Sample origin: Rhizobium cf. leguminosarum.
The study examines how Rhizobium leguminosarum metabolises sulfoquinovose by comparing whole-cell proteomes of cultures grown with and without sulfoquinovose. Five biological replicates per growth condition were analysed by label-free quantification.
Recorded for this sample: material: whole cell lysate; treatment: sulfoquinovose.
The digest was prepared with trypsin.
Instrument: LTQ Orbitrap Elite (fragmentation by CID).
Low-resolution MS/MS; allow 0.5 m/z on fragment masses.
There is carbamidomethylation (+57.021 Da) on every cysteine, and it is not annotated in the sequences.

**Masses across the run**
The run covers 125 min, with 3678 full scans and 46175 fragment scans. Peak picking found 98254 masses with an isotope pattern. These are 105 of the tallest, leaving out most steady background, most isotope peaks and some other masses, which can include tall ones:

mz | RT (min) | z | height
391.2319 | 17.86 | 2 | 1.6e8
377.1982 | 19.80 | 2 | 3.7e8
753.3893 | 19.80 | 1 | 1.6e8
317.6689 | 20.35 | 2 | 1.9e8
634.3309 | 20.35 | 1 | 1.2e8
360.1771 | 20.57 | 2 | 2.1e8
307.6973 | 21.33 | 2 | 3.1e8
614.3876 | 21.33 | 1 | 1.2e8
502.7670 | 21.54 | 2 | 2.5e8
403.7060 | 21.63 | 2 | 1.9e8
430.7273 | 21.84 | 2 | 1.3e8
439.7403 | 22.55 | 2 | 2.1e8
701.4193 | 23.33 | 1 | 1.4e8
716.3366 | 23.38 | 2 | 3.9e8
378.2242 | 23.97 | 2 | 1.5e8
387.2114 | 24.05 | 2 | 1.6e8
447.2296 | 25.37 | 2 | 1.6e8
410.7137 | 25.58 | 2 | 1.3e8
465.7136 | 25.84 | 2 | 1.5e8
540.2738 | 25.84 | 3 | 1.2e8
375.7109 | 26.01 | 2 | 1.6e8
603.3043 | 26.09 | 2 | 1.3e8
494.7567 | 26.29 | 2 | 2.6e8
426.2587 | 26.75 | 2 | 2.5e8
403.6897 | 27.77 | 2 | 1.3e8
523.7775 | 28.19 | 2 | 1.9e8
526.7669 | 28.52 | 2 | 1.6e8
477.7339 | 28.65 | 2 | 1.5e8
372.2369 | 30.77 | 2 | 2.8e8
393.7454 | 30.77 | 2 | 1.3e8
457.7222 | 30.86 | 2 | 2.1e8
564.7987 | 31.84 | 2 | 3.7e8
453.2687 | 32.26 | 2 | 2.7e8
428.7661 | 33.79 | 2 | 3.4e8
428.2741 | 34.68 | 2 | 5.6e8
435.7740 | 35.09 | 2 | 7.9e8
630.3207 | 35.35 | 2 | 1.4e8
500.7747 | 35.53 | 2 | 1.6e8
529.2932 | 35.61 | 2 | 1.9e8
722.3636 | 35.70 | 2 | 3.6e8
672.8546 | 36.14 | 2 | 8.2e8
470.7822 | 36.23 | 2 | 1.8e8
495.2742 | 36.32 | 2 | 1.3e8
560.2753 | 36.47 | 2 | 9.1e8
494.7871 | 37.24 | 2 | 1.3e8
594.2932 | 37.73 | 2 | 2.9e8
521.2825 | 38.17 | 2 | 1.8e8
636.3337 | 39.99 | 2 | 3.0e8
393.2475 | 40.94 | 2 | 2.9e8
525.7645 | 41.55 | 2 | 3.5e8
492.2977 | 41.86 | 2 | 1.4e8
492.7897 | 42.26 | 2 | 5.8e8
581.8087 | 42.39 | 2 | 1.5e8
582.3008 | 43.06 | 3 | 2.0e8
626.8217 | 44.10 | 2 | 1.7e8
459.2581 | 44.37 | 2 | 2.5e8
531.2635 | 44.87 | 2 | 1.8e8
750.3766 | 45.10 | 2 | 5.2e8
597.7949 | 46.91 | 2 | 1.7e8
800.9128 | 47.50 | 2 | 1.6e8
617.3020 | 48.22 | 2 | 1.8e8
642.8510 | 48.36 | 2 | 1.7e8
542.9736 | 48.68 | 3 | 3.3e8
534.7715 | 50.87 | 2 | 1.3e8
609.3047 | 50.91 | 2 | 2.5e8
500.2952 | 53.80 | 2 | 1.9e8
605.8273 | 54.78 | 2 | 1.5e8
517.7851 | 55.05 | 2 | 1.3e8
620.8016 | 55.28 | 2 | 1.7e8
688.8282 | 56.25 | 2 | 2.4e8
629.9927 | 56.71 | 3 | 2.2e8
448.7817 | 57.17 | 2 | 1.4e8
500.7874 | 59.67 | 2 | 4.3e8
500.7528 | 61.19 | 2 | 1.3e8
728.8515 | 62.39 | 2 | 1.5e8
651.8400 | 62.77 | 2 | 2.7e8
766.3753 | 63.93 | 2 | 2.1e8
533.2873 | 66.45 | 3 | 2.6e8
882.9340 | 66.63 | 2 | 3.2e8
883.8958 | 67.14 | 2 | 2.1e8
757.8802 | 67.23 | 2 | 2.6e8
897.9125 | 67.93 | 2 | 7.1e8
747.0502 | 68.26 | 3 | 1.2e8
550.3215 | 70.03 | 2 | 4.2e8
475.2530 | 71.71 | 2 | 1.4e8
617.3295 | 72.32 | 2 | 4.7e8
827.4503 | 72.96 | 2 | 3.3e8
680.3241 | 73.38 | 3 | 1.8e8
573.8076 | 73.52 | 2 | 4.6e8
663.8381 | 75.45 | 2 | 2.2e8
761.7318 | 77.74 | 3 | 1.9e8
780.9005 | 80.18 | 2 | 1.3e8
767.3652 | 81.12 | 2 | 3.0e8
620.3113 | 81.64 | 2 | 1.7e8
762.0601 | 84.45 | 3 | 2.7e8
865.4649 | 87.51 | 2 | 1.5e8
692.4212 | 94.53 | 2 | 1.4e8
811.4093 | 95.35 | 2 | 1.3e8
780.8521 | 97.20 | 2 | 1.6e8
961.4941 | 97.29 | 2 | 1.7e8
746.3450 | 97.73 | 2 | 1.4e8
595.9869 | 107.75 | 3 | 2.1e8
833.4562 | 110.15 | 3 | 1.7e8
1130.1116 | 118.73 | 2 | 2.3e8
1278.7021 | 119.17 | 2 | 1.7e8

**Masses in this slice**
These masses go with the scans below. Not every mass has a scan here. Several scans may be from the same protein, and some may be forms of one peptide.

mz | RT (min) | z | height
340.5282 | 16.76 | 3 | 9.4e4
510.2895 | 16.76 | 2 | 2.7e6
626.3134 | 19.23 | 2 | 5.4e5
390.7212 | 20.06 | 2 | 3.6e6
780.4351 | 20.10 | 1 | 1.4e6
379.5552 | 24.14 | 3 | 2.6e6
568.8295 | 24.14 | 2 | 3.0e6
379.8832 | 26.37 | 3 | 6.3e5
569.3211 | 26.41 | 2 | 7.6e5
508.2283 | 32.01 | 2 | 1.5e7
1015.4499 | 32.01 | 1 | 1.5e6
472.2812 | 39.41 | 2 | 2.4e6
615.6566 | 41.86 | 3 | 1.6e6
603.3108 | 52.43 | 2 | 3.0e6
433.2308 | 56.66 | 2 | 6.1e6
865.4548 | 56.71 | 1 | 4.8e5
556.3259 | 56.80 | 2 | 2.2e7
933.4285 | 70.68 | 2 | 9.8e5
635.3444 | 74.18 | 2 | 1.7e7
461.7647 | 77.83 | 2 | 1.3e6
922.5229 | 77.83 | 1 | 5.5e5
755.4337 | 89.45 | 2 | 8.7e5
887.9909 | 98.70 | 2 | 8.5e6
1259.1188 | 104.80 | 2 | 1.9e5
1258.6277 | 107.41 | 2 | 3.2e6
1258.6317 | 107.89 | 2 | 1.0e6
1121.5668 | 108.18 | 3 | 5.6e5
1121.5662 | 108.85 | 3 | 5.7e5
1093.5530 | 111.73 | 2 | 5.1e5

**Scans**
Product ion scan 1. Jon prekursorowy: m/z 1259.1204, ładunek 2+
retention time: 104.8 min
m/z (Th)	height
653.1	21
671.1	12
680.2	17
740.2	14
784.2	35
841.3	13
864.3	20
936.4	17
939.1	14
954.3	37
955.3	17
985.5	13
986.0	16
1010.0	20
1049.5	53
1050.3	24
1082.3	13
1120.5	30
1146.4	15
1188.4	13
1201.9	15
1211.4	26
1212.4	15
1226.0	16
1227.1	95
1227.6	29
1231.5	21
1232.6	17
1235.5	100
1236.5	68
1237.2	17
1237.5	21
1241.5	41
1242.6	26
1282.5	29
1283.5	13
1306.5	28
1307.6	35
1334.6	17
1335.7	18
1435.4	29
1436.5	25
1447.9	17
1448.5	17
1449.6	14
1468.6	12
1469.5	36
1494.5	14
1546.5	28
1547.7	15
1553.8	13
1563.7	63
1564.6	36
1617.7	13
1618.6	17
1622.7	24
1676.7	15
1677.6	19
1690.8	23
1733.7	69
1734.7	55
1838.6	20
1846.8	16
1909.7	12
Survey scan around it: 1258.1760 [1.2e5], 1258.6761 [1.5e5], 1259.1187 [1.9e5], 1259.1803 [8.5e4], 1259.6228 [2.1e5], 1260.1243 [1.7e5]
Fragment annotation: y(6) = 680.2 | y(8) +AL = 864.3 | y(11) +GGA = 1049.5 | y(12) +A = 1120.5 | y(13) +N(deam) = 1235.5 | y(14) +A = 1306.5 | y(15) +E = 1435.4 | y(16) +Q = 1563.7 | y(17) +I = 1676.7 | y(18) +G = 1733.7 | y(19) +L = 1846.8 | b(6) = 671.1 | b(7) +L = 784.2 | b(8) +G = 841.3 | b(9) +I = 954.3 | b(10) +Q = 1082.3 | b(11) +E = 1211.4 | b(12) +A = 1282.5 | b(14) +N(deam)A = 1468.6 | b(6)-H2O = 653.1 | b(9)-H2O = 936.4 | b(9) isotope = 955.3 | y(11) isotope = 1050.3 | b(11) isotope = 1212.4 | y(13) isotope = 1236.5 | b(12) isotope = 1283.5 | y(15) isotope = 1436.5 | y(16) isotope = 1564.6 | y(17) isotope = 1677.6 | y(18) isotope = 1734.7
Best hit: DPDLTELGIQEAN(deam)AGGAALAEYGIK [firm, 98%]
From: a variant or close relative of 2,3-bisphosphoglycerate-dependent phosphoglycerate mutase (gpmA, B5ZWT2, Rhizobium leguminosarum)

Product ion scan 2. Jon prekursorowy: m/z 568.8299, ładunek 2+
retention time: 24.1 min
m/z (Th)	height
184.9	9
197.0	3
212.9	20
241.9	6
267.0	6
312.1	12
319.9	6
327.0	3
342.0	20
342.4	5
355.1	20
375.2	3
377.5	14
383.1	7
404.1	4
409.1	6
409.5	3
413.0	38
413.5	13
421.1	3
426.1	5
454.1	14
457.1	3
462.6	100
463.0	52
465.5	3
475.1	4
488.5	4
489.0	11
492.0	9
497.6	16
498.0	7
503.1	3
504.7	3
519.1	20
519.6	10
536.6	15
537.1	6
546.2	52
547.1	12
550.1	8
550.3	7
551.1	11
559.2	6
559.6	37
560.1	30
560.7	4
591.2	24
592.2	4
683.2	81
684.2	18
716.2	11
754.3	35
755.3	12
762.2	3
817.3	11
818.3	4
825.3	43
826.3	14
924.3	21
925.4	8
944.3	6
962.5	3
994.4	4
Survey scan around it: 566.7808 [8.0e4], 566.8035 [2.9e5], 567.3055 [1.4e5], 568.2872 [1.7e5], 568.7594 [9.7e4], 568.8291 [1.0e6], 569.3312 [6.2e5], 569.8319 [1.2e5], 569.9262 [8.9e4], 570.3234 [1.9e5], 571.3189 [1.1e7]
Fragment annotation: y(3) +SLR = 375.2 | y(4) +N = 489.0 | y(5) +G = 546.2 | y(6) +H = 683.2 | y(6)++ = 342.0 | y(7) +A = 754.3 | y(7)++ = 377.5 | y(8) +A = 825.3 | y(8)++ = 413.0 | y(9) +V = 924.3 | y(9)++ = 462.6 | y(10)++ +L = 519.1 | b(2) +VL = 212.9 | b(3) +V = 312.1 | b(4) +A = 383.1 | b(5) +A = 454.1 | b(6) +H = 591.2 | b(8) +GN = 762.2 | b(10) +SL = 962.5 | a(2) = 184.9 | a(4) = 355.1 | precursor-H2O++ = 559.6 | y(5) isotope = 547.1 | b(6) isotope = 592.2 | y(6) isotope = 684.2 | y(7) isotope = 755.3 | y(8) isotope = 826.3 | y(9) isotope = 925.4
Best hit: VLVAAHGNSLR [firm, 99%]
From: 2,3-bisphosphoglycerate-dependent phosphoglycerate mutase (gpmA, B5ZWT2, Rhizobium leguminosarum)

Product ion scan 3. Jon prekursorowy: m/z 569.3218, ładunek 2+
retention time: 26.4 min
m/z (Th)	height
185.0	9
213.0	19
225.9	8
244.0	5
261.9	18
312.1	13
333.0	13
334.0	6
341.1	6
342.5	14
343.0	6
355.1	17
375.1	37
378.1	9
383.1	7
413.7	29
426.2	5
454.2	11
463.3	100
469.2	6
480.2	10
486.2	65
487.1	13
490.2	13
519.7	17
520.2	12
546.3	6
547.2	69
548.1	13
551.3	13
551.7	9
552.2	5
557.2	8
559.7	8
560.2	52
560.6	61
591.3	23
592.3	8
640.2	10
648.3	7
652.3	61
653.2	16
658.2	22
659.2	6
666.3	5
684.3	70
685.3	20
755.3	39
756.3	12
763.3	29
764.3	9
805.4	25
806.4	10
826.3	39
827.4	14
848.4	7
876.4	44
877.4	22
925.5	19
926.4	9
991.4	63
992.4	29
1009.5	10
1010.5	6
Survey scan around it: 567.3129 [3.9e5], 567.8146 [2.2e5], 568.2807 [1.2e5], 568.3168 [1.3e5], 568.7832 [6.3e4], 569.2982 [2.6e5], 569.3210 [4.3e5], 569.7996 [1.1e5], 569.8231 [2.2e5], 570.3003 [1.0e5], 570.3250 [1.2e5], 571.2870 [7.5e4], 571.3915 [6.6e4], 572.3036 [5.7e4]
Compared with scan 2, this peptide measures about 0.98 Da heavier. Recurring here: that scan's b(2), b(3), b(4), b(5), b(6) and y(3).
Fragment annotation: y(3) +SLR = 375.1 | y(4) +N(deam) = 490.2 | y(5) +G = 547.2 | y(6) +H = 684.3 | y(6)++ = 342.5 | y(7) +A = 755.3 | y(7)++ = 378.1 | y(8) +A = 826.3 | y(8)++ = 413.7 | y(9) +V = 925.5 | y(9)++ = 463.3 | y(10)++ +L = 519.7 | b(2) +VL = 213.0 | b(3) +V = 312.1 | b(4) +A = 383.1 | b(5) +A = 454.2 | b(6) +H = 591.3 | b(7) +G = 648.3 | b(8) +N(deam) = 763.3 | y(6)-H2O = 666.3 | a(5) = 426.2 | precursor-H2O++ = 560.6 | y(5) isotope = 548.1 | b(6) isotope = 592.3 | y(6) isotope = 685.3 | y(7) isotope = 756.3 | b(8) isotope = 764.3 | y(8) isotope = 827.4 | y(9) isotope = 926.4
Best hit: VLVAAHGN(deam)SLR [firm, 99%]
From: 2,3-bisphosphoglycerate-dependent phosphoglycerate mutase (gpmA, B5ZWT2, Rhizobium leguminosarum)

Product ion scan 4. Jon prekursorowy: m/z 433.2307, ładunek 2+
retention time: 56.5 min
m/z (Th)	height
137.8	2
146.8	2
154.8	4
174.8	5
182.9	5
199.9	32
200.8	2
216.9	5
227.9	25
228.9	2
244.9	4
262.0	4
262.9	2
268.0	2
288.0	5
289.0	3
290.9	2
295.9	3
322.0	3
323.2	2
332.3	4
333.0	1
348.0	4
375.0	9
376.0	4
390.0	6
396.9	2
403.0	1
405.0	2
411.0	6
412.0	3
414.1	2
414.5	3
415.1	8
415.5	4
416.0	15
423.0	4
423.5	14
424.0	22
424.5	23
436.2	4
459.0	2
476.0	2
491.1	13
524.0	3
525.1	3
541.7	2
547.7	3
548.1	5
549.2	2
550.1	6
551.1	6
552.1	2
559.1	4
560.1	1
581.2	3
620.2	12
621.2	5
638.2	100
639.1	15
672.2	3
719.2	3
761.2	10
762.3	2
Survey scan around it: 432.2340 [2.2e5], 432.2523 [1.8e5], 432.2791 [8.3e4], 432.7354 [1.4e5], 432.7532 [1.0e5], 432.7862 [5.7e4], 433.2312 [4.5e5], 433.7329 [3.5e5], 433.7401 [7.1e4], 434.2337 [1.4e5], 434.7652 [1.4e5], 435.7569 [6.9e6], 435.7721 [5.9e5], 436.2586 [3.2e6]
Fragment annotation: y(2) +WK = 333.0 | y(3) +G = 390.0 | y(4) +T = 491.1 | y(5) +F = 638.2 | b(2) +NL = 227.9 | b(3) +F = 375.0 | b(4) +T = 476.0 | b(6) +GW = 719.2 | y(5)-H2O = 620.2 | a(2) = 199.9 | precursor-H2O++ = 424.0 | y(5) isotope = 639.1
Best hit: NLFTGWK [good, 85%]
From: 2,3-bisphosphoglycerate-dependent phosphoglycerate mutase (gpmA, B5ZWT2, Rhizobium leguminosarum)

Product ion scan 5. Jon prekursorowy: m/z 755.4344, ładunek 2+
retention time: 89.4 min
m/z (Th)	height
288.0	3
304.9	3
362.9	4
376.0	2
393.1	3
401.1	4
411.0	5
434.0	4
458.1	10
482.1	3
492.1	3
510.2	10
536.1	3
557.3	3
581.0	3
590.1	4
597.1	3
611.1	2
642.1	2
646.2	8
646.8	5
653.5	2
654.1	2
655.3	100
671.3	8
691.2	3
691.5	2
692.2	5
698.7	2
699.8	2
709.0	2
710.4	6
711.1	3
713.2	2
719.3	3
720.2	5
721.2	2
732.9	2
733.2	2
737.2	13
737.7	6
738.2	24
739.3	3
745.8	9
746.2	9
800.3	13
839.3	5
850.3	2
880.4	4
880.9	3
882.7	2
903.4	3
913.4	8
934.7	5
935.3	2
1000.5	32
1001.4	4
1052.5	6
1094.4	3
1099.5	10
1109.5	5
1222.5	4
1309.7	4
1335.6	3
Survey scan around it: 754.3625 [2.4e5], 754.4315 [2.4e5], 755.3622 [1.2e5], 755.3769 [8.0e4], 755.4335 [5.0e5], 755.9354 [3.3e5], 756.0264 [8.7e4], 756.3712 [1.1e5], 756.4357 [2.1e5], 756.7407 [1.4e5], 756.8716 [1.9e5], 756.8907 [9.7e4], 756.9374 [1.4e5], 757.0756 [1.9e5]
Fragment annotation: y(2) +LR = 288.0 | y(3) +I = 401.1 | y(4) +G = 458.1 | y(5) +V = 557.3 | y(6) +N = 671.3 | y(7) +E = 800.3 | y(8) +L = 913.4 | y(9) +S = 1000.5 | y(10) +V = 1099.5 | y(12) +PL = 1309.7 | y(12)++ = 655.3 | b(4) = 411.0 | b(5) +V = 510.2 | b(6) +S = 597.1 | b(7) +L = 710.4 | b(8) +E = 839.3 | b(10) +NV = 1052.5 | b(11) +G = 1109.5 | b(12) +I = 1222.5 | b(13) +L = 1335.6 | b(4)-H2O = 393.1 | b(5)-H2O = 492.1 | b(7)-H2O = 692.2 | b(9)-H2O = 935.3 | a(5) = 482.1 | precursor-H2O++ = 746.2 | y(9) isotope = 1001.4
Best hit: AEPLVSLENVGILR [firm, 99%]
From: ATP-binding cassette domain-containing protein (GR204_27970, A0A6P0BCV8, Rhizobium leguminosarum)

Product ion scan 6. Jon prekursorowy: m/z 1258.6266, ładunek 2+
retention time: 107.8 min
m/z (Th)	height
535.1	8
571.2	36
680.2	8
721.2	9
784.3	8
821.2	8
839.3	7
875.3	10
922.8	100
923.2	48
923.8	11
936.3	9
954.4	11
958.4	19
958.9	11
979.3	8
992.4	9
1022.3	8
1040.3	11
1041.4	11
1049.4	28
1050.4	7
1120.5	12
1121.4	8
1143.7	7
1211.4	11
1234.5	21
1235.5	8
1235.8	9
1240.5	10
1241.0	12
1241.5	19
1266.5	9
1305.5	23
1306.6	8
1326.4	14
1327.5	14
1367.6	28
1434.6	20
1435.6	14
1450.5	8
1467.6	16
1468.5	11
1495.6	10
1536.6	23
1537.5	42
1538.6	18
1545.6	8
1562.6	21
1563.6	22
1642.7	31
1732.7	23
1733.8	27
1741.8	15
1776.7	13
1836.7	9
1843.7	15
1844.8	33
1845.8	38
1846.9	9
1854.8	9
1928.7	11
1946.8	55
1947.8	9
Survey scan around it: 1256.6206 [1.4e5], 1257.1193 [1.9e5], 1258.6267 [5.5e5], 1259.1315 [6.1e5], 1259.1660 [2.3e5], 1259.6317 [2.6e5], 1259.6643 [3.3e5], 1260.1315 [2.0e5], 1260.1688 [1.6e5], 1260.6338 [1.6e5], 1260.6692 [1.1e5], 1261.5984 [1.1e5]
Relative to scan 1, the neutral mass is about 0.99 Da lighter. Recurring here: that scan's b(7), b(9), b(11), y(6), y(11) and y(12).
Fragment annotation: y(6) = 680.2 | y(10) = 992.4 | y(11) +G = 1049.4 | y(12) +A = 1120.5 | y(13) +N = 1234.5 | y(14) +A = 1305.5 | y(15) +E = 1434.6 | y(16) +Q = 1562.6 | y(18) +GI = 1732.7 | y(19) +L = 1845.8 | y(19)++ = 923.2 | b(7) = 784.3 | b(9) +GI = 954.4 | b(11) +QE = 1211.4 | b(14) +ANA = 1467.6 | b(19) = 1836.7 | y(16)-NH3 = 1545.6 | b(9)-H2O = 936.3 | b(14)-NH3 = 1450.5 | y(11) isotope = 1050.4 | y(12) isotope = 1121.4 | y(13) isotope = 1235.5 | y(14) isotope = 1306.6 | y(15) isotope = 1435.6 | b(14) isotope = 1468.5 | y(18) isotope = 1733.8 | y(19) isotope = 1846.9
Best hit: DPDLTELGIQEANAGGAALAEYGIK [good, 90%]
From: a variant or close relative of 2,3-bisphosphoglycerate-dependent phosphoglycerate mutase (gpmA, B5ZWT2, Rhizobium leguminosarum)

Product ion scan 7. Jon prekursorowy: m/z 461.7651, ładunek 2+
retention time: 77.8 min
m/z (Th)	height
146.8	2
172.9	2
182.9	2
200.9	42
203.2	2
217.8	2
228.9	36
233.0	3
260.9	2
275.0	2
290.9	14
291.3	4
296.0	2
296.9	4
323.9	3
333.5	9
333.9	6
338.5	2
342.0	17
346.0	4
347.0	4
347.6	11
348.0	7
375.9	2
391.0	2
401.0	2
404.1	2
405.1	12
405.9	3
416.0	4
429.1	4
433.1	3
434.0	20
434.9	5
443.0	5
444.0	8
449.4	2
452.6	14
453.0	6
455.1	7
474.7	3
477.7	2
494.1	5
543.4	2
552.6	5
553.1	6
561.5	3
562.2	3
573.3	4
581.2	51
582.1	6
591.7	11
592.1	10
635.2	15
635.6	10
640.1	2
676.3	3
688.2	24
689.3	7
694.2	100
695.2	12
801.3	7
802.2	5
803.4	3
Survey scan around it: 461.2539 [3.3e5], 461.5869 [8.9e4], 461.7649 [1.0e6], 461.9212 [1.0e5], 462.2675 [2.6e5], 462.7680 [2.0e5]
Fragment annotation: y(4) = 494.1 | y(5) +S = 581.2 | y(5)++ = 290.9 | y(6) +L = 694.2 | y(6)++ = 347.6 | b(2) +DL = 228.9 | b(3) +L = 342.0 | b(4) +S = 429.1 | b(5) +Y = 592.1 | y(6)-H2O = 676.3 | b(3)-H2O = 323.9 | a(2) = 200.9 | precursor-H2O++ = 452.6 | y(5) isotope = 582.1 | y(6) isotope = 695.2
Best hit: DLLSYIAK [firm, 99%]
From: HlyC/CorC family transporter (HLI17_08595, A0A7Y2R356, Rhizobium laguerreae)

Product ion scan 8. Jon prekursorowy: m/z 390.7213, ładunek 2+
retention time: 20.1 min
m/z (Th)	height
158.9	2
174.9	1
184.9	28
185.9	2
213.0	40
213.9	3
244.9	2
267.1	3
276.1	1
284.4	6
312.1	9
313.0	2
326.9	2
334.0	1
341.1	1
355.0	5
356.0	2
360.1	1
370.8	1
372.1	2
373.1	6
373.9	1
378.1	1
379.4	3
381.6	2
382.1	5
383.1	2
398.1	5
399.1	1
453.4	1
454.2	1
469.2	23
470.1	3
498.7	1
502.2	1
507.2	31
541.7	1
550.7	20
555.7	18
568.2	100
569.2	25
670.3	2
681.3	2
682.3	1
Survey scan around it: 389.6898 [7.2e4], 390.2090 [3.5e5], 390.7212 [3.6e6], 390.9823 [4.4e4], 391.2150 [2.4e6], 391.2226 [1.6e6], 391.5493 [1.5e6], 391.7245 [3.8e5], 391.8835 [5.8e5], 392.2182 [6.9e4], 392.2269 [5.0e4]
Against scan 2, the neutral mass is about 356.22 Da lighter. The peaks in common include that scan's b(2) and b(3). Shifted by that mass: scan 2's y(6) to 326.9 (y(3) here), y(7) to 398.1 (y(4) here), y(8) to 469.2 (y(5) here), y(9) to 568.2 (y(6) here).
Fragment annotation: y(3) +HGN = 326.9 | y(4) +A = 398.1 | y(5) +A = 469.2 | y(6) +V = 568.2 | y(7) +L = 681.3 | b(2) +VL = 213.0 | b(3) +V = 312.1 | a(2) = 184.9 | y(4) isotope = 399.1 | y(5) isotope = 470.1 | y(6) isotope = 569.2 | y(7) isotope = 682.3
Best hit: VLVAAHGN [firm, 98%]
From: 2,3-bisphosphoglycerate-dependent phosphoglycerate mutase (gpmA, B5ZWT2, Rhizobium leguminosarum)

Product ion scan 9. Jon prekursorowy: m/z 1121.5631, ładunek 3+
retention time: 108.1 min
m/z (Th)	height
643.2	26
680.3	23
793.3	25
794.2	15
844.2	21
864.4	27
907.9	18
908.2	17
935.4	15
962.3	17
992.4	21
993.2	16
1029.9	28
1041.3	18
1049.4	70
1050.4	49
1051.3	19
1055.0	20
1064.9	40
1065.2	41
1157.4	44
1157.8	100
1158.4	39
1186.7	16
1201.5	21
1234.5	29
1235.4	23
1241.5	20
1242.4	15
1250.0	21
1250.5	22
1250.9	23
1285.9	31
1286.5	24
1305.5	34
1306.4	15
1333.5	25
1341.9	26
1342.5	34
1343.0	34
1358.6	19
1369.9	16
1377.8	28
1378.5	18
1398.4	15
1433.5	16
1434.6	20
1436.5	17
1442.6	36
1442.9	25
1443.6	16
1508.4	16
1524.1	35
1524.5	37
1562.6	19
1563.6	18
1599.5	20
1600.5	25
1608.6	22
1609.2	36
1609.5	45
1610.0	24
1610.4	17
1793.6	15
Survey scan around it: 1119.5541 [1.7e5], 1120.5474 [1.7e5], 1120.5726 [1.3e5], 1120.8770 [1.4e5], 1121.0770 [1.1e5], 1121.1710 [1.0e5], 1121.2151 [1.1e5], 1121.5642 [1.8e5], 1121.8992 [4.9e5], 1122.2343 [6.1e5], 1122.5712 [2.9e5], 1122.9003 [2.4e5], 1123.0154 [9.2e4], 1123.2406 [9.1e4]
Against scan 6, the neutral mass is about 846.43 Da heavier. The peaks in common include scan 6's y(6), y(10), y(11), y(13), y(14), y(15) and y(16).
Fragment annotation: y(6) = 680.3 | y(7) +L = 793.3 | y(8) +A = 864.4 | y(9) +A = 935.4 | y(10) +G = 992.4 | y(11) +G = 1049.4 | y(13) +NA = 1234.5 | y(14) +A = 1305.5 | y(15) +E = 1434.6 | y(16) +Q = 1562.6 | y(24)++ = 1201.5 | b(8) = 962.3 | b(19)++ = 1065.2 | b(21)++ +NA = 1157.8 | b(25)++ = 1285.9 | b(26)++ +L = 1342.5 | b(27)++ +A = 1377.8 | b(28)++ +E = 1442.6 | b(29)++ +Y = 1524.1 | b(31)++ +GI = 1609.2 | b(9)-H2O = 1041.3 | y(7) isotope = 794.2 | y(10) isotope = 993.2 | y(11) isotope = 1050.4 | y(13) isotope = 1235.4 | y(14) isotope = 1306.4 | y(16) isotope = 1563.6
Best hit: NLFTGWKDPDLTELGIQEANAGGAALAEYGIK [firm, 99%]
From: a variant or close relative of 2,3-bisphosphoglycerate-dependent phosphoglycerate mutase (gpmA, B5ZWT2, Rhizobium leguminosarum)

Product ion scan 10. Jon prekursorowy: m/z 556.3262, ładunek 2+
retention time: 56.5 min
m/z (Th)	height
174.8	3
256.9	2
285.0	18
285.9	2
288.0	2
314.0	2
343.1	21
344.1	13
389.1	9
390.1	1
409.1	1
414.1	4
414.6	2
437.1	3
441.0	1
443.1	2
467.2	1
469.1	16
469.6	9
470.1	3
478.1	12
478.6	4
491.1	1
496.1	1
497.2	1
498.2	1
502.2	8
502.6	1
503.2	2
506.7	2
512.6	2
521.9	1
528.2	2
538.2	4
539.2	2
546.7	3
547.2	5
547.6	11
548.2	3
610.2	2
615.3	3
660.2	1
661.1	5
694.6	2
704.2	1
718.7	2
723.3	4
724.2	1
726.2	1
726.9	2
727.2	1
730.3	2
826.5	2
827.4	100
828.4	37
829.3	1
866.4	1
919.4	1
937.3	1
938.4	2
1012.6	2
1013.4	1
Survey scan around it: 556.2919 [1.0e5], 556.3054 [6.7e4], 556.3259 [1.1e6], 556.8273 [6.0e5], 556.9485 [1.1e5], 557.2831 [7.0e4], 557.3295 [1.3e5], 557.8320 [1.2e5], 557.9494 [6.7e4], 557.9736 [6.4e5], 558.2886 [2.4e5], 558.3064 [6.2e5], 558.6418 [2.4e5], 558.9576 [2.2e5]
Fragment annotation: y(3) +TIR = 389.1 | y(4) +L = 502.2 | y(5) +L = 615.3 | y(6) +D = 730.3 | y(7) +P = 827.4 | y(7)++ = 414.1 | y(8)++ +Q = 478.1 | y(9) +G = 1012.6 | y(9)++ = 506.7 | b(3) +VGQ = 285.0 | b(6) +PDL = 610.2 | b(7) +L = 723.3 | a(3) = 256.9 | a(5) or y(8)-H2O++ = 469.1 | precursor-H2O++ = 547.2 | y(3) isotope = 390.1 | b(7) isotope = 724.2 | y(7) isotope = 828.4 | y(9) isotope = 1013.4
Best hit: VGQPDLLTIR [firm, 99%]
From: a variant or close relative of 2,3-bisphosphoglycerate-dependent phosphoglycerate mutase (gpmA, B5ZWT2, Rhizobium leguminosarum)

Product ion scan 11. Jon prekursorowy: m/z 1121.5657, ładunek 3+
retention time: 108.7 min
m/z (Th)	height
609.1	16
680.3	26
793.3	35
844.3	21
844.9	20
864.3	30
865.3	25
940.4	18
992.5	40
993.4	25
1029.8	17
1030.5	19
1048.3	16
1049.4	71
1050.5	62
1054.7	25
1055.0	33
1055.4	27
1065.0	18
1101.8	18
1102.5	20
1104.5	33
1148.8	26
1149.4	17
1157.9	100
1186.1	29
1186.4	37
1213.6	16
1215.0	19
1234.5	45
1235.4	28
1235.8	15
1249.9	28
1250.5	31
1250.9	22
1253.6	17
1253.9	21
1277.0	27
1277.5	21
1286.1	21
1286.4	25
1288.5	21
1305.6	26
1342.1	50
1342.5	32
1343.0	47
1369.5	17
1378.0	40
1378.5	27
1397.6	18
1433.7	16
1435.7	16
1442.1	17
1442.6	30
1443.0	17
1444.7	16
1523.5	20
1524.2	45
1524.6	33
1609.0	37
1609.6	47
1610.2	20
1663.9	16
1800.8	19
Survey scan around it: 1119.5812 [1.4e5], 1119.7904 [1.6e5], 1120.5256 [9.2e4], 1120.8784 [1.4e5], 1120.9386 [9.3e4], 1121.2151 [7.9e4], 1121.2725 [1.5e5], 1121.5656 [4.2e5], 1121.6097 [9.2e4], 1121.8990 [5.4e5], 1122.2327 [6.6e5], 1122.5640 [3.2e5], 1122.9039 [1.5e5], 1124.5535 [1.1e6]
The same precursor as scan 9. Shared peaks include that scan's b(31)++, y(6), y(7), y(8), y(10), y(11), y(13) and y(14).
Fragment annotation: y(5) = 609.1 | y(6) +A = 680.3 | y(7) +L = 793.3 | y(8) +A = 864.3 | y(10) +GA = 992.5 | y(11) +G = 1049.4 | y(13) +NA = 1234.5 | y(14) +A = 1305.6 | y(28)++ = 1444.7 | b(15)++ = 844.3 | b(16) +I = 1800.8 | b(19)++ +QEA = 1065.0 | b(21)++ +NA = 1157.9 | b(22)++ +G = 1186.4 | b(23)++ +G = 1215.0 | b(24)++ +A = 1250.5 | b(26)++ +AL = 1342.1 | b(27)++ +A = 1378.0 | b(28)++ +E = 1442.6 | b(29)++ +Y = 1524.2 | b(31)++ +GI = 1609.0 | y(12)-H2O = 1102.5 | y(14)-NH3 = 1288.5 | y(10) isotope = 993.4 | y(13) isotope = 1235.4
Best hit: NLFTGWKDPDLTELGIQEANAGGAALAEYGIK [good, 90%]
From: a variant or close relative of 2,3-bisphosphoglycerate-dependent phosphoglycerate mutase (gpmA, B5ZWT2, Rhizobium leguminosarum)

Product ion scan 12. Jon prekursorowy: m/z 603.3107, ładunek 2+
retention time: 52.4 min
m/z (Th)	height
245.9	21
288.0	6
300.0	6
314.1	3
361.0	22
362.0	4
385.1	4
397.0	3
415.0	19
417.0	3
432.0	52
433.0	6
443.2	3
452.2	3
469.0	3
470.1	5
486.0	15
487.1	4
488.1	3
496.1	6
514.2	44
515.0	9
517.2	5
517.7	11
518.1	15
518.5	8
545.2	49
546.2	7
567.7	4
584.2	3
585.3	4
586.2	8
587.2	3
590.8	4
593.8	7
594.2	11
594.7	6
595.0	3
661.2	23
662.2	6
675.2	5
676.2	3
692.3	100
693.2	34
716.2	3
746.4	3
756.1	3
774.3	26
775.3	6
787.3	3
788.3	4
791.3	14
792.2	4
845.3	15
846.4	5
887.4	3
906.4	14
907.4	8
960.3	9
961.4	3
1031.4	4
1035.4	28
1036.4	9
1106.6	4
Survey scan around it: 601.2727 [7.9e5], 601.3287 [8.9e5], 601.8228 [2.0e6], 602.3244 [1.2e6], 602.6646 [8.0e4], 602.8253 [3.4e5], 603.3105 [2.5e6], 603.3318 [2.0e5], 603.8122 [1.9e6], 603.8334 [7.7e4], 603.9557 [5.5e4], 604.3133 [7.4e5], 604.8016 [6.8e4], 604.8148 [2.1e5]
Fragment annotation: y(2) +AR = 245.9 | y(3) +D = 361.0 | y(4) +A = 432.0 | y(5) +I = 545.2 | y(6) +F = 692.3 | y(7) +V = 791.3 | y(8) +D = 906.4 | y(9) +E = 1035.4 | y(9)++ = 518.1 | y(10) +A = 1106.6 | b(3) +VAE = 300.0 | b(4) +D = 415.0 | b(5) +V = 514.2 | b(6) +F = 661.2 | b(7) +I = 774.3 | b(8) +A = 845.3 | b(9) +D = 960.3 | b(10) +A = 1031.4 | y(6)-NH3 = 675.2 | b(4)-H2O = 397.0 | b(5)-H2O = 496.1 | precursor-H2O++ = 594.2 | y(3) isotope = 362.0 | y(4) isotope = 433.0 | b(5) isotope = 515.0 | y(5) isotope = 546.2 | b(6) isotope = 662.2 | y(6) isotope = 693.2 | b(7) isotope = 775.3 | y(7) isotope = 792.2 | b(8) isotope = 846.4 | y(8) isotope = 907.4 | b(9) isotope = 961.4 | y(9) isotope = 1036.4
Best hit: VAEDVFIADAR [firm, 99%]
From: HlyC/CorC family transporter (HLI17_08595, A0A7Y2R356, Rhizobium laguerreae)

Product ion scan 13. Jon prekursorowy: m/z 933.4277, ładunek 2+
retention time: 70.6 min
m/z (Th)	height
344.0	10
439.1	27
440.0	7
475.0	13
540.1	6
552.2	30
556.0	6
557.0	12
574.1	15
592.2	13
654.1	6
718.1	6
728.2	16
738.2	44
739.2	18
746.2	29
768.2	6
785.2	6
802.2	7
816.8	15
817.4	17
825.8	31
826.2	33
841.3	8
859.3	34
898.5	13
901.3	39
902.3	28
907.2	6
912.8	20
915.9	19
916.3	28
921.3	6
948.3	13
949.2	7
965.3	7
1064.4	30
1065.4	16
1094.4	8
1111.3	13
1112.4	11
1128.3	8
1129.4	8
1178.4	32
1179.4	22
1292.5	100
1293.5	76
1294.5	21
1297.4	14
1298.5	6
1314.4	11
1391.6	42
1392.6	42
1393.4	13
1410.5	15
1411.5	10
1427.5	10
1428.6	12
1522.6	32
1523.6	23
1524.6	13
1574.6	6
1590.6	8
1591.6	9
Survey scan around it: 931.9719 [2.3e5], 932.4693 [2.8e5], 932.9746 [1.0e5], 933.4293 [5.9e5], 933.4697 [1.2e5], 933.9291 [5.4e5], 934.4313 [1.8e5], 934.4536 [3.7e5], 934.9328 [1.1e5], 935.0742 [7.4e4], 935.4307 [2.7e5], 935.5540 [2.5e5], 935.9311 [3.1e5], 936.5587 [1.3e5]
Fragment annotation: y(3) +YEK = 439.1 | y(4) +L = 552.2 | y(5) +W = 738.2 | y(6) +Y = 901.3 | y(7) +Y = 1064.4 | y(8) +N = 1178.4 | y(9) +N = 1292.5 | y(10) +V = 1391.6 | y(11) +M = 1522.6 | y(12)++ +Q = 826.2 | b(3) +TNQ = 344.0 | b(4) +M = 475.0 | b(5) +V = 574.1 | b(7) +NN = 802.2 | b(8) +Y = 965.3 | b(9) +Y = 1128.3 | b(10) +W = 1314.4 | b(11) +L = 1427.5 | b(12) +Y = 1590.6 | y(12)-H2O++ = 816.8 | b(5)-H2O = 556.0 | b(5)-NH3 = 557.0 | b(7)-NH3 = 785.2 | b(8)-NH3 = 948.3 | b(9)-NH3 = 1111.3 | b(10)-NH3 = 1297.4 | b(11)-NH3 = 1410.5 | y(3) isotope = 440.0 | y(5) isotope = 739.2 | y(6) isotope = 902.3 | b(8)-NH3 isotope = 949.2 | y(7) isotope = 1065.4 | b(9)-NH3 isotope = 1112.4 | y(8) isotope = 1179.4 | y(9) isotope = 1293.5 | b(10)-NH3 isotope = 1298.5 | y(10) isotope = 1392.6 | b(11)-NH3 isotope = 1411.5 | y(11) isotope = 1523.6 | b(12) isotope = 1591.6
Best hit: TNQMVNNYYWLYEK [firm, 99%]
From: DUF6867 domain-containing protein (CUJ84_Chr003783, A0A2K9Z788, Rhizobium leguminosarum)

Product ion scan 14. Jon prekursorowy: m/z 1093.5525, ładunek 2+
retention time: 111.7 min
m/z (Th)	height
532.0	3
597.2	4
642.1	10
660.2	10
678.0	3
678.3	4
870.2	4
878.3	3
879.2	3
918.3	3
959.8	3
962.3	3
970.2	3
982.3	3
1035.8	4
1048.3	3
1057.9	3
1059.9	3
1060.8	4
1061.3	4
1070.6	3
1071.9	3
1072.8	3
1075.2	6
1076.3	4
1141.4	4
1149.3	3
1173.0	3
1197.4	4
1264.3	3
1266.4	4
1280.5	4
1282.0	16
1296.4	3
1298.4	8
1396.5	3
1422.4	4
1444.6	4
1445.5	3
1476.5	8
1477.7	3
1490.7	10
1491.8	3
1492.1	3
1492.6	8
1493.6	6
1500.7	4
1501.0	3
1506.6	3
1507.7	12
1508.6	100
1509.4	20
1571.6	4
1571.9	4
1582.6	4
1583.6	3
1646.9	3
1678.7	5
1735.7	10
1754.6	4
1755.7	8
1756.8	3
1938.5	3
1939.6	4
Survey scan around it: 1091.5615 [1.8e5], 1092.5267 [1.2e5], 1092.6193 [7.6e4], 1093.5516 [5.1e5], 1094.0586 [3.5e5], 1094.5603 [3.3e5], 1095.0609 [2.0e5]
Fragment annotation: no ion series assigned
Best hit: unknown

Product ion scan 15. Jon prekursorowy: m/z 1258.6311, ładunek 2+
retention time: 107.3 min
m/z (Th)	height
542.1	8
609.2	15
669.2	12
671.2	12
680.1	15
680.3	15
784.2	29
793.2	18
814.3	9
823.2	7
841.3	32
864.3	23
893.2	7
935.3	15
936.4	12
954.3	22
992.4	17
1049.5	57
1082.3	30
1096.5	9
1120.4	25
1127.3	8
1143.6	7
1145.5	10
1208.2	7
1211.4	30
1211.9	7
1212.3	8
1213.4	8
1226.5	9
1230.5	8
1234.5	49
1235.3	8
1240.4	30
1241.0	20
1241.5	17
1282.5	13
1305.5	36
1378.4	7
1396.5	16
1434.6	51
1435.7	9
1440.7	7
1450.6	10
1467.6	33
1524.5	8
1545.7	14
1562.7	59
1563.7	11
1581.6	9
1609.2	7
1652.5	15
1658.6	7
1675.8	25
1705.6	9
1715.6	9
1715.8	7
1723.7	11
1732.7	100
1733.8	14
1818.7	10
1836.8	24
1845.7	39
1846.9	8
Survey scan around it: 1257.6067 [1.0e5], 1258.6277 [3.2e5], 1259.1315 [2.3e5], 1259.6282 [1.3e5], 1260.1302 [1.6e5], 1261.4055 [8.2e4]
Same precursor as scan 6. Shared peaks include scan 6's y(11), y(12), y(13), y(14), y(15), y(16), y(18) and y(19).
Fragment annotation: y(5) = 609.2 | y(6) +A = 680.3 | y(7) +L = 793.2 | y(8) +A = 864.3 | y(9) +A = 935.3 | y(10) +G = 992.4 | y(11) +G = 1049.5 | y(12) +A = 1120.4 | y(13) +N = 1234.5 | y(14) +A = 1305.5 | y(15) +E = 1434.6 | y(16) +Q = 1562.7 | y(17) +I = 1675.8 | y(18) +G = 1732.7 | y(19) +L = 1845.7 | b(5) = 542.1 | b(6) +E = 671.2 | b(7) +L = 784.2 | b(8) +G = 841.3 | b(9) +I = 954.3 | b(10) +Q = 1082.3 | b(11) +E = 1211.4 | b(12) +A = 1282.5 | b(13) +N = 1396.5 | b(14) +A = 1467.6 | b(15) +G = 1524.5 | b(16) +G = 1581.6 | b(17) +A = 1652.5 | b(18) +A = 1723.7 | b(19) +L = 1836.8 | y(16)-NH3 = 1545.7 | y(17)-NH3 = 1658.6 | y(18)-NH3 = 1715.6 | y(23)-H2O++ = 1143.6 | b(8)-H2O = 823.2 | b(13)-H2O = 1378.4 | b(14)-NH3 = 1450.6 | b(18)-H2O = 1705.6 | b(19)-H2O = 1818.7 | y(15) isotope = 1435.7 | y(16) isotope = 1563.7 | y(18) isotope = 1733.8 | y(19) isotope = 1846.9
Best hit: DPDLTELGIQEANAGGAALAEYGIK [firm, 99%]
From: a variant or close relative of 2,3-bisphosphoglycerate-dependent phosphoglycerate mutase (gpmA, B5ZWT2, Rhizobium leguminosarum)

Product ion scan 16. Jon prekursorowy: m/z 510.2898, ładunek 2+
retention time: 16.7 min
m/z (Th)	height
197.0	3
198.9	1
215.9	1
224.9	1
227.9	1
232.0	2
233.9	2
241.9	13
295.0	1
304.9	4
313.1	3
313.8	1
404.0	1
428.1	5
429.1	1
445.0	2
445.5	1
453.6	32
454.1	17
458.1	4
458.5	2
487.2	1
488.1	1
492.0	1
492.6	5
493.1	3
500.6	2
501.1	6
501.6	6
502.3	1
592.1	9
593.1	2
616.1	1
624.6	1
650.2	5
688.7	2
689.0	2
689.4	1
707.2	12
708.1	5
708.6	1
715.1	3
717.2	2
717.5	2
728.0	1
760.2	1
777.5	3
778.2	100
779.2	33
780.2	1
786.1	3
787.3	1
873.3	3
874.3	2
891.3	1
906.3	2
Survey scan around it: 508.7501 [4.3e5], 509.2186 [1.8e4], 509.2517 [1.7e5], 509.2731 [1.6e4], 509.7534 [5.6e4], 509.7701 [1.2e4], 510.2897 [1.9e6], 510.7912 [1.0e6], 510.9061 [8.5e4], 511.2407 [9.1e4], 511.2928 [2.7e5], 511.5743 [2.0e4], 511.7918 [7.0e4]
Fragment annotation: y(2) +SK = 233.9 | y(3) +A = 304.9 | y(6) +STV = 592.1 | y(7) +D = 707.2 | y(8) +A = 778.2 | y(9)++ +K = 453.6 | b(2) +LK = 241.9 | b(3) +A = 313.1 | b(4) +D = 428.1 | b(7) +STV = 715.1 | b(8) +A = 786.1 | b(9) +S = 873.3 | precursor-H2O++ = 501.1 | b(4) isotope = 429.1 | y(6) isotope = 593.1 | y(7) isotope = 708.1 | y(8) isotope = 779.2 | b(8) isotope = 787.3 | b(9) isotope = 874.3
Best hit: LKADSTVASK [firm, 99%]
From: 2,3-bisphosphoglycerate-dependent phosphoglycerate mutase (gpmA, B5ZWT2, Rhizobium leguminosarum)

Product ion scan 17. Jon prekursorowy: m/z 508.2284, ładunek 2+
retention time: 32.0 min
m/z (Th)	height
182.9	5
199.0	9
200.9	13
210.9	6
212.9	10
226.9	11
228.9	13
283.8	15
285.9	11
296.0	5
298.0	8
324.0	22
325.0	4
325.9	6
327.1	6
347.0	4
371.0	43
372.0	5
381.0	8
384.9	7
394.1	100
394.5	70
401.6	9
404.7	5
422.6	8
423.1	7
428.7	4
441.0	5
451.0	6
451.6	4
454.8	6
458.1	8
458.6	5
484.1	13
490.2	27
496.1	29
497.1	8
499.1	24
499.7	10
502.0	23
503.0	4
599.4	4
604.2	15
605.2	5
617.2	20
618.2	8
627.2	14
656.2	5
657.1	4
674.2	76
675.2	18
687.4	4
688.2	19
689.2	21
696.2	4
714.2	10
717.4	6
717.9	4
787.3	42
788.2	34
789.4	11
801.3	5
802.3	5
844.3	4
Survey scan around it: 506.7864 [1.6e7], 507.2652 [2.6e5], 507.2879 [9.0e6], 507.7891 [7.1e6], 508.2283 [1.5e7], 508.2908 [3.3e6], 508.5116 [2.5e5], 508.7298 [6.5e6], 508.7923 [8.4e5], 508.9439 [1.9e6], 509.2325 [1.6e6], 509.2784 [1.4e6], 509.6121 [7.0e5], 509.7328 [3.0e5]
Fragment annotation: y(2) +AH = 226.9 | y(3) +G = 283.8 | y(4) +S = 371.0 | y(5) +M = 502.0 | y(6) +D = 617.2 | y(7) +G = 674.2 | y(8) +L = 787.3 | y(8)++ = 394.1 | b(2) +EV = 228.9 | y(5)-H2O = 484.1 | y(7)-H2O = 656.2 | b(2)-H2O = 210.9 | b(3)-H2O = 324.0 | b(4)-H2O = 381.0 | b(5)-H2O = 496.1 | b(6)-H2O = 627.2 | b(7)-H2O = 714.2 | a(2) = 200.9 | precursor-H2O++ = 499.1 | y(4) isotope = 372.0 | b(5)-H2O isotope = 497.1 | y(5) isotope = 503.0 | y(6) isotope = 618.2 | y(7) isotope = 675.2
Best hit: EVLGDMSGAH [firm, 99%]
From: 2,3-bisphosphoglycerate-dependent phosphoglycerate mutase (gpmA, B5ZWT2, Rhizobium leguminosarum)

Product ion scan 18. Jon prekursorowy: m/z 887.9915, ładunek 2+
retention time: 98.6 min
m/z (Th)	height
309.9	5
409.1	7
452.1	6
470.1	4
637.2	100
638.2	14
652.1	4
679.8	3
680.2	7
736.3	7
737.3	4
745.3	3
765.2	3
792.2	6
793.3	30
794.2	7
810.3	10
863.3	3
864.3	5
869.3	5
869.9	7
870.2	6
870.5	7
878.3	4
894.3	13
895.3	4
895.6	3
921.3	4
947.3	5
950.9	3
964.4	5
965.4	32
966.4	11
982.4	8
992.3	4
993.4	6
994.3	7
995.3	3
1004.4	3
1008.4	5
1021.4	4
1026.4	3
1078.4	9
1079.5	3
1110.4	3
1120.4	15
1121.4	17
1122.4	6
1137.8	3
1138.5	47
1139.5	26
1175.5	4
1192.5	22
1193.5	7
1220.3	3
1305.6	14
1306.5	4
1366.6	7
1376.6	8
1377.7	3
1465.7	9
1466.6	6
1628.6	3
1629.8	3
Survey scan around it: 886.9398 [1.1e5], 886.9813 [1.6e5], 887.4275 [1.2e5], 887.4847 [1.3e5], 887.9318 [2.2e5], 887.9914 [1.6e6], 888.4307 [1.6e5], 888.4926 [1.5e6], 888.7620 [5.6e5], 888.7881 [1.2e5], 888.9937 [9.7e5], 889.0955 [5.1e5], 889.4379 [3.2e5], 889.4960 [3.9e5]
Fragment annotation: y(2) +YK = 309.9 | y(3) +V = 409.1 | y(5) +PM = 637.2 | y(6) +V = 736.3 | y(7) +G = 793.3 | y(8) +T = 894.3 | y(9) +A = 965.4 | y(10) +L = 1078.4 | y(11) +N = 1192.5 | y(12) +L = 1305.6 | y(13) +A = 1376.6 | y(14)++ +L = 745.3 | b(5) = 470.1 | b(8) +LNL = 810.3 | b(10) +AT = 982.4 | b(12) +GV = 1138.5 | b(14) +PM = 1366.6 | b(15) +V = 1465.7 | b(16) +Y = 1628.6 | y(9)-H2O = 947.3 | y(11)-NH3 = 1175.5 | b(5)-H2O = 452.1 | b(7)-NH3 = 680.2 | b(8)-H2O = 792.2 | b(9)-H2O = 863.3 | b(9)-NH3 = 864.3 | b(10)-H2O = 964.4 | b(11)-H2O = 1021.4 | b(12)-H2O = 1120.4 | b(12)-NH3 = 1121.4 | y(5) isotope = 638.2 | y(6) isotope = 737.3 | y(7) isotope = 794.2 | y(8) isotope = 895.3 | y(9) isotope = 966.4 | y(10) isotope = 1079.5 | b(12)-NH3 isotope = 1122.4 | b(12) isotope = 1139.5 | y(11) isotope = 1193.5 | y(12) isotope = 1306.5 | y(13) isotope = 1377.7 | b(15) isotope = 1466.6 | b(16) isotope = 1629.8
Best hit: EGVLALNLATGVPMVYK [firm, 99%]
From: 2,3-bisphosphoglycerate-dependent phosphoglycerate mutase (gpmA, B5ZWT2, Rhizobium leguminosarum)

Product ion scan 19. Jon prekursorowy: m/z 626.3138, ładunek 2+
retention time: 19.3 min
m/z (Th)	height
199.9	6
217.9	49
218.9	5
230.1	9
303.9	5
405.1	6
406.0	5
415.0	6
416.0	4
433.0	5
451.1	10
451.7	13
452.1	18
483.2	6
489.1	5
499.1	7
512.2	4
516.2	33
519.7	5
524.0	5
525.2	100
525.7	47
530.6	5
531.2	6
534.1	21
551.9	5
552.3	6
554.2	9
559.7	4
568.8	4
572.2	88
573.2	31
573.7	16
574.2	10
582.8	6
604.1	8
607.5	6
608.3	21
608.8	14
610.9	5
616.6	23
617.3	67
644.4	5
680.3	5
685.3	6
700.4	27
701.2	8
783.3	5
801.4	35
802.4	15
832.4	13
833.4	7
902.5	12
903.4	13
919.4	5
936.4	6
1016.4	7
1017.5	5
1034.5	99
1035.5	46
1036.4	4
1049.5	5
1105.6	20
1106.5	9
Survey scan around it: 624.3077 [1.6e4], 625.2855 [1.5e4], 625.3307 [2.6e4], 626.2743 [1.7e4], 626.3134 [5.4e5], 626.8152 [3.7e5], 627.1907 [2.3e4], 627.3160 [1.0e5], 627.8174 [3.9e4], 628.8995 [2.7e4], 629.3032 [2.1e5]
Fragment annotation: y(2) +AK = 217.9 | y(6) = 572.2 | y(7) +K = 700.4 | y(8) +T = 801.4 | y(9) +T = 902.5 | y(9)++ = 452.1 | y(10) +F = 1049.5 | y(10)++ = 525.2 | y(11)++ +D = 582.8 | b(4) = 451.1 | b(5) +T = 552.3 | b(6) +K = 680.3 | b(9) +PAA = 919.4 | b(10) +D = 1034.5 | b(11) +A = 1105.6 | y(6)-H2O = 554.2 | y(11)-H2O++ = 573.7 | b(4)-H2O = 433.0 | b(5)-H2O = 534.1 | b(10)-H2O = 1016.4 | precursor-H2O++ = 617.3 | y(6) isotope = 573.2 | y(7) isotope = 701.2 | y(8) isotope = 802.4 | b(10) isotope = 1035.5 | b(11) isotope = 1106.5
Best hit: SDFTTKPAADAK [firm, 99%]
From: HlyC/CorC family transporter (HLI17_08595, A0A7Y2R356, Rhizobium laguerreae)

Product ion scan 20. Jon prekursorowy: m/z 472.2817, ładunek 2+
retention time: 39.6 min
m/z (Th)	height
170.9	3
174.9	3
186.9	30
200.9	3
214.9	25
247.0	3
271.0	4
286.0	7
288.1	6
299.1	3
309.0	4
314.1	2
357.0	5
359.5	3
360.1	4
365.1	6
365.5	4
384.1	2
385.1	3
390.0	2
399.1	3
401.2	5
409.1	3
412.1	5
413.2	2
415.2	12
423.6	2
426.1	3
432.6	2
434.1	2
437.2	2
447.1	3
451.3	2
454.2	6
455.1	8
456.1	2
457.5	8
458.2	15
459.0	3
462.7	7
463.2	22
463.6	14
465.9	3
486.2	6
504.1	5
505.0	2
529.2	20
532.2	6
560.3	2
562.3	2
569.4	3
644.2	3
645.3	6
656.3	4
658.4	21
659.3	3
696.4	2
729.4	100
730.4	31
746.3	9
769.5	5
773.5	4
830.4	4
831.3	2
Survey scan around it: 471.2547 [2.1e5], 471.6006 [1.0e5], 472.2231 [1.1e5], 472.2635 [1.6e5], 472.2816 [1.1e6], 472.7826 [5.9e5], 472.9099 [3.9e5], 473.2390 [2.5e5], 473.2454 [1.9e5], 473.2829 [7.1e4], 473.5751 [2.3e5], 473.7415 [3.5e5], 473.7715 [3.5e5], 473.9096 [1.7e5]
Fragment annotation: y(2) +IR = 288.1 | y(3) +I = 401.2 | y(4) +G = 458.2 | y(5) +A = 529.2 | y(6) +E = 658.4 | y(7) +A = 729.4 | b(2) +TL = 214.9 | b(3) +A = 286.0 | b(4) +E = 415.2 | b(5) +A = 486.2 | b(7) +GI = 656.3 | a(2) = 186.9 | precursor-H2O++ = 463.2 | y(4) isotope = 459.0 | y(6) isotope = 659.3 | y(7) isotope = 730.4
Best hit: TLAEAGIIR [firm, 99%]
From: HlyC/CorC family transporter (HLI17_08595, A0A7Y2R356, Rhizobium laguerreae)

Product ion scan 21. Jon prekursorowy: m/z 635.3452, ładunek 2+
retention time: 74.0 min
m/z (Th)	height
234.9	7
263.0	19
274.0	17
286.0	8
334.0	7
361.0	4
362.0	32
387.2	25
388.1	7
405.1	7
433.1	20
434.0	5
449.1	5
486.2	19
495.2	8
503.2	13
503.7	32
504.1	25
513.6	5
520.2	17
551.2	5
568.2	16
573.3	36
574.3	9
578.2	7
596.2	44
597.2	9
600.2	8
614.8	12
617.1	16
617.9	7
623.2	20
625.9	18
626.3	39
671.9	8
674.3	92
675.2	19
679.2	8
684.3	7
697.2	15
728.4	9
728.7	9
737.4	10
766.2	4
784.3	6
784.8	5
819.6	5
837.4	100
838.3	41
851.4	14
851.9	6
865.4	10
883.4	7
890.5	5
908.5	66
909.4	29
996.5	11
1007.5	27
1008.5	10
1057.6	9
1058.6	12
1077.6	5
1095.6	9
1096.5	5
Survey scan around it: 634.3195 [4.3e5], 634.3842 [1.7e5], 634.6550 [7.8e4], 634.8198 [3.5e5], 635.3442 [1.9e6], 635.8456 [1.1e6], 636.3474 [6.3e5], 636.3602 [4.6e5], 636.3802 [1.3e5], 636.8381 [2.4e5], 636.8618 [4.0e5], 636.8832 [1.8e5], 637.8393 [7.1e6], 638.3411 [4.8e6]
Fragment annotation: y(2) +VR = 274.0 | y(3) +L = 387.2 | y(4) +V = 486.2 | y(5) +S = 573.3 | y(6) +T = 674.3 | y(7) +Y = 837.4 | y(8) +A = 908.5 | y(9) +V = 1007.5 | y(9)++ = 504.1 | b(2) +FD = 263.0 | b(3) +V = 362.0 | b(4) +A = 433.1 | b(5) +Y = 596.2 | b(6) +T = 697.2 | b(7) +S = 784.3 | b(8) +V = 883.4 | b(9) +L = 996.5 | b(10) +V = 1095.6 | y(8)-H2O = 890.5 | b(5)-H2O = 578.2 | b(6)-H2O = 679.2 | b(7)-H2O = 766.2 | b(8)-H2O = 865.4 | b(10)-H2O = 1077.6 | a(2) = 234.9 | a(3) = 334.0 | a(4) = 405.1 | a(5) = 568.2 | precursor-H2O++ = 626.3 | y(3) isotope = 388.1 | b(4) isotope = 434.0 | y(5) isotope = 574.3 | b(5) isotope = 597.2 | y(6) isotope = 675.2 | y(7) isotope = 838.3 | y(8) isotope = 909.4 | y(9) isotope = 1008.5 | b(10) isotope = 1096.5
Best hit: FDVAYTSVLVR [firm, 99%]
From: a variant or close relative of 2,3-bisphosphoglycerate-dependent phosphoglycerate mutase (gpmA, B5ZWT2, Rhizobium leguminosarum)

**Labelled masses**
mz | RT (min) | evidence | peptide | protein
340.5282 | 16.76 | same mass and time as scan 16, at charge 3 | LKADSTVASK | gpmA
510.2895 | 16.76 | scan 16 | LKADSTVASK | gpmA
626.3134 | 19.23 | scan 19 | SDFTTKPAADAK | HlyC/CorC family transporter (A0A7Y2R356)
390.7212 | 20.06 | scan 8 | VLVAAHGN | gpmA
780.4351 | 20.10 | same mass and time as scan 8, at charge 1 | VLVAAHGN | gpmA
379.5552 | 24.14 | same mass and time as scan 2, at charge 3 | VLVAAHGNSLR | gpmA
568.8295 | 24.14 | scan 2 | VLVAAHGNSLR | gpmA
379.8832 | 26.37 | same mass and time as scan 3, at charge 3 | VLVAAHGN(deam)SLR | gpmA
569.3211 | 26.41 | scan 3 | VLVAAHGN(deam)SLR | gpmA
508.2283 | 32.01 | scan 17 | EVLGDMSGAH | gpmA
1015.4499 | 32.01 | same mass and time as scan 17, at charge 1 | EVLGDMSGAH | gpmA
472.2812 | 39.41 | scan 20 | TLAEAGIIR | HlyC/CorC family transporter (A0A7Y2R356)
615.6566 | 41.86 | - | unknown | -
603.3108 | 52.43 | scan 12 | VAEDVFIADAR | HlyC/CorC family transporter (A0A7Y2R356)
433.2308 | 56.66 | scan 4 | NLFTGWK | gpmA
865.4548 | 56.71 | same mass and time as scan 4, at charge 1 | NLFTGWK | gpmA
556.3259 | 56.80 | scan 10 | VGQPDLLTIR | a variant or close relative of gpmA
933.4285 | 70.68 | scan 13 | TNQMVNNYYWLYEK | DUF6867 domain-containing protein (A0A2K9Z788)
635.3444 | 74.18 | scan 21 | FDVAYTSVLVR | a variant or close relative of gpmA
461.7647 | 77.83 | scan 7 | DLLSYIAK | HlyC/CorC family transporter (A0A7Y2R356)
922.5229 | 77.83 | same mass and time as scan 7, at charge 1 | DLLSYIAK | HlyC/CorC family transporter (A0A7Y2R356)
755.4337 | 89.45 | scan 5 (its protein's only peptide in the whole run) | AEPLVSLENVGILR | ATP-binding cassette domain-containing protein (A0A6P0BCV8) (rests on one peptide)
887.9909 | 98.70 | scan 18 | EGVLALNLATGVPMVYK | gpmA
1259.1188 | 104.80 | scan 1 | DPDLTELGIQEAN(deam)AGGAALAEYGIK | a variant or close relative of gpmA
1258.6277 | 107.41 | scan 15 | DPDLTELGIQEANAGGAALAEYGIK | a variant or close relative of gpmA
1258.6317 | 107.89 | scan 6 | DPDLTELGIQEANAGGAALAEYGIK | a variant or close relative of gpmA
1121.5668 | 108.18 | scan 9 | NLFTGWKDPDLTELGIQEANAGGAALAEYGIK | a variant or close relative of gpmA
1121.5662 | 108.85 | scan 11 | NLFTGWKDPDLTELGIQEANAGGAALAEYGIK | a variant or close relative of gpmA
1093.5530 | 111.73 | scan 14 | unknown | -

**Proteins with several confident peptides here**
- Scans 1, 2, 3, 4, 6, 8, 9, 10, 11, 15, 16, 17, 18 and 21: 10 peptides of 2,3-bisphosphoglycerate-dependent phosphoglycerate mutase (gpmA, B5ZWT2, Rhizobium leguminosarum) or of its close relatives.
- Scans 7, 12, 19 and 20: 4 peptides of HlyC/CorC family transporter (HLI17_08595, A0A7Y2R356, Rhizobium laguerreae). These scans cover residues 2-13, 142-149, 196-204 and 270-280 of its 381 residues.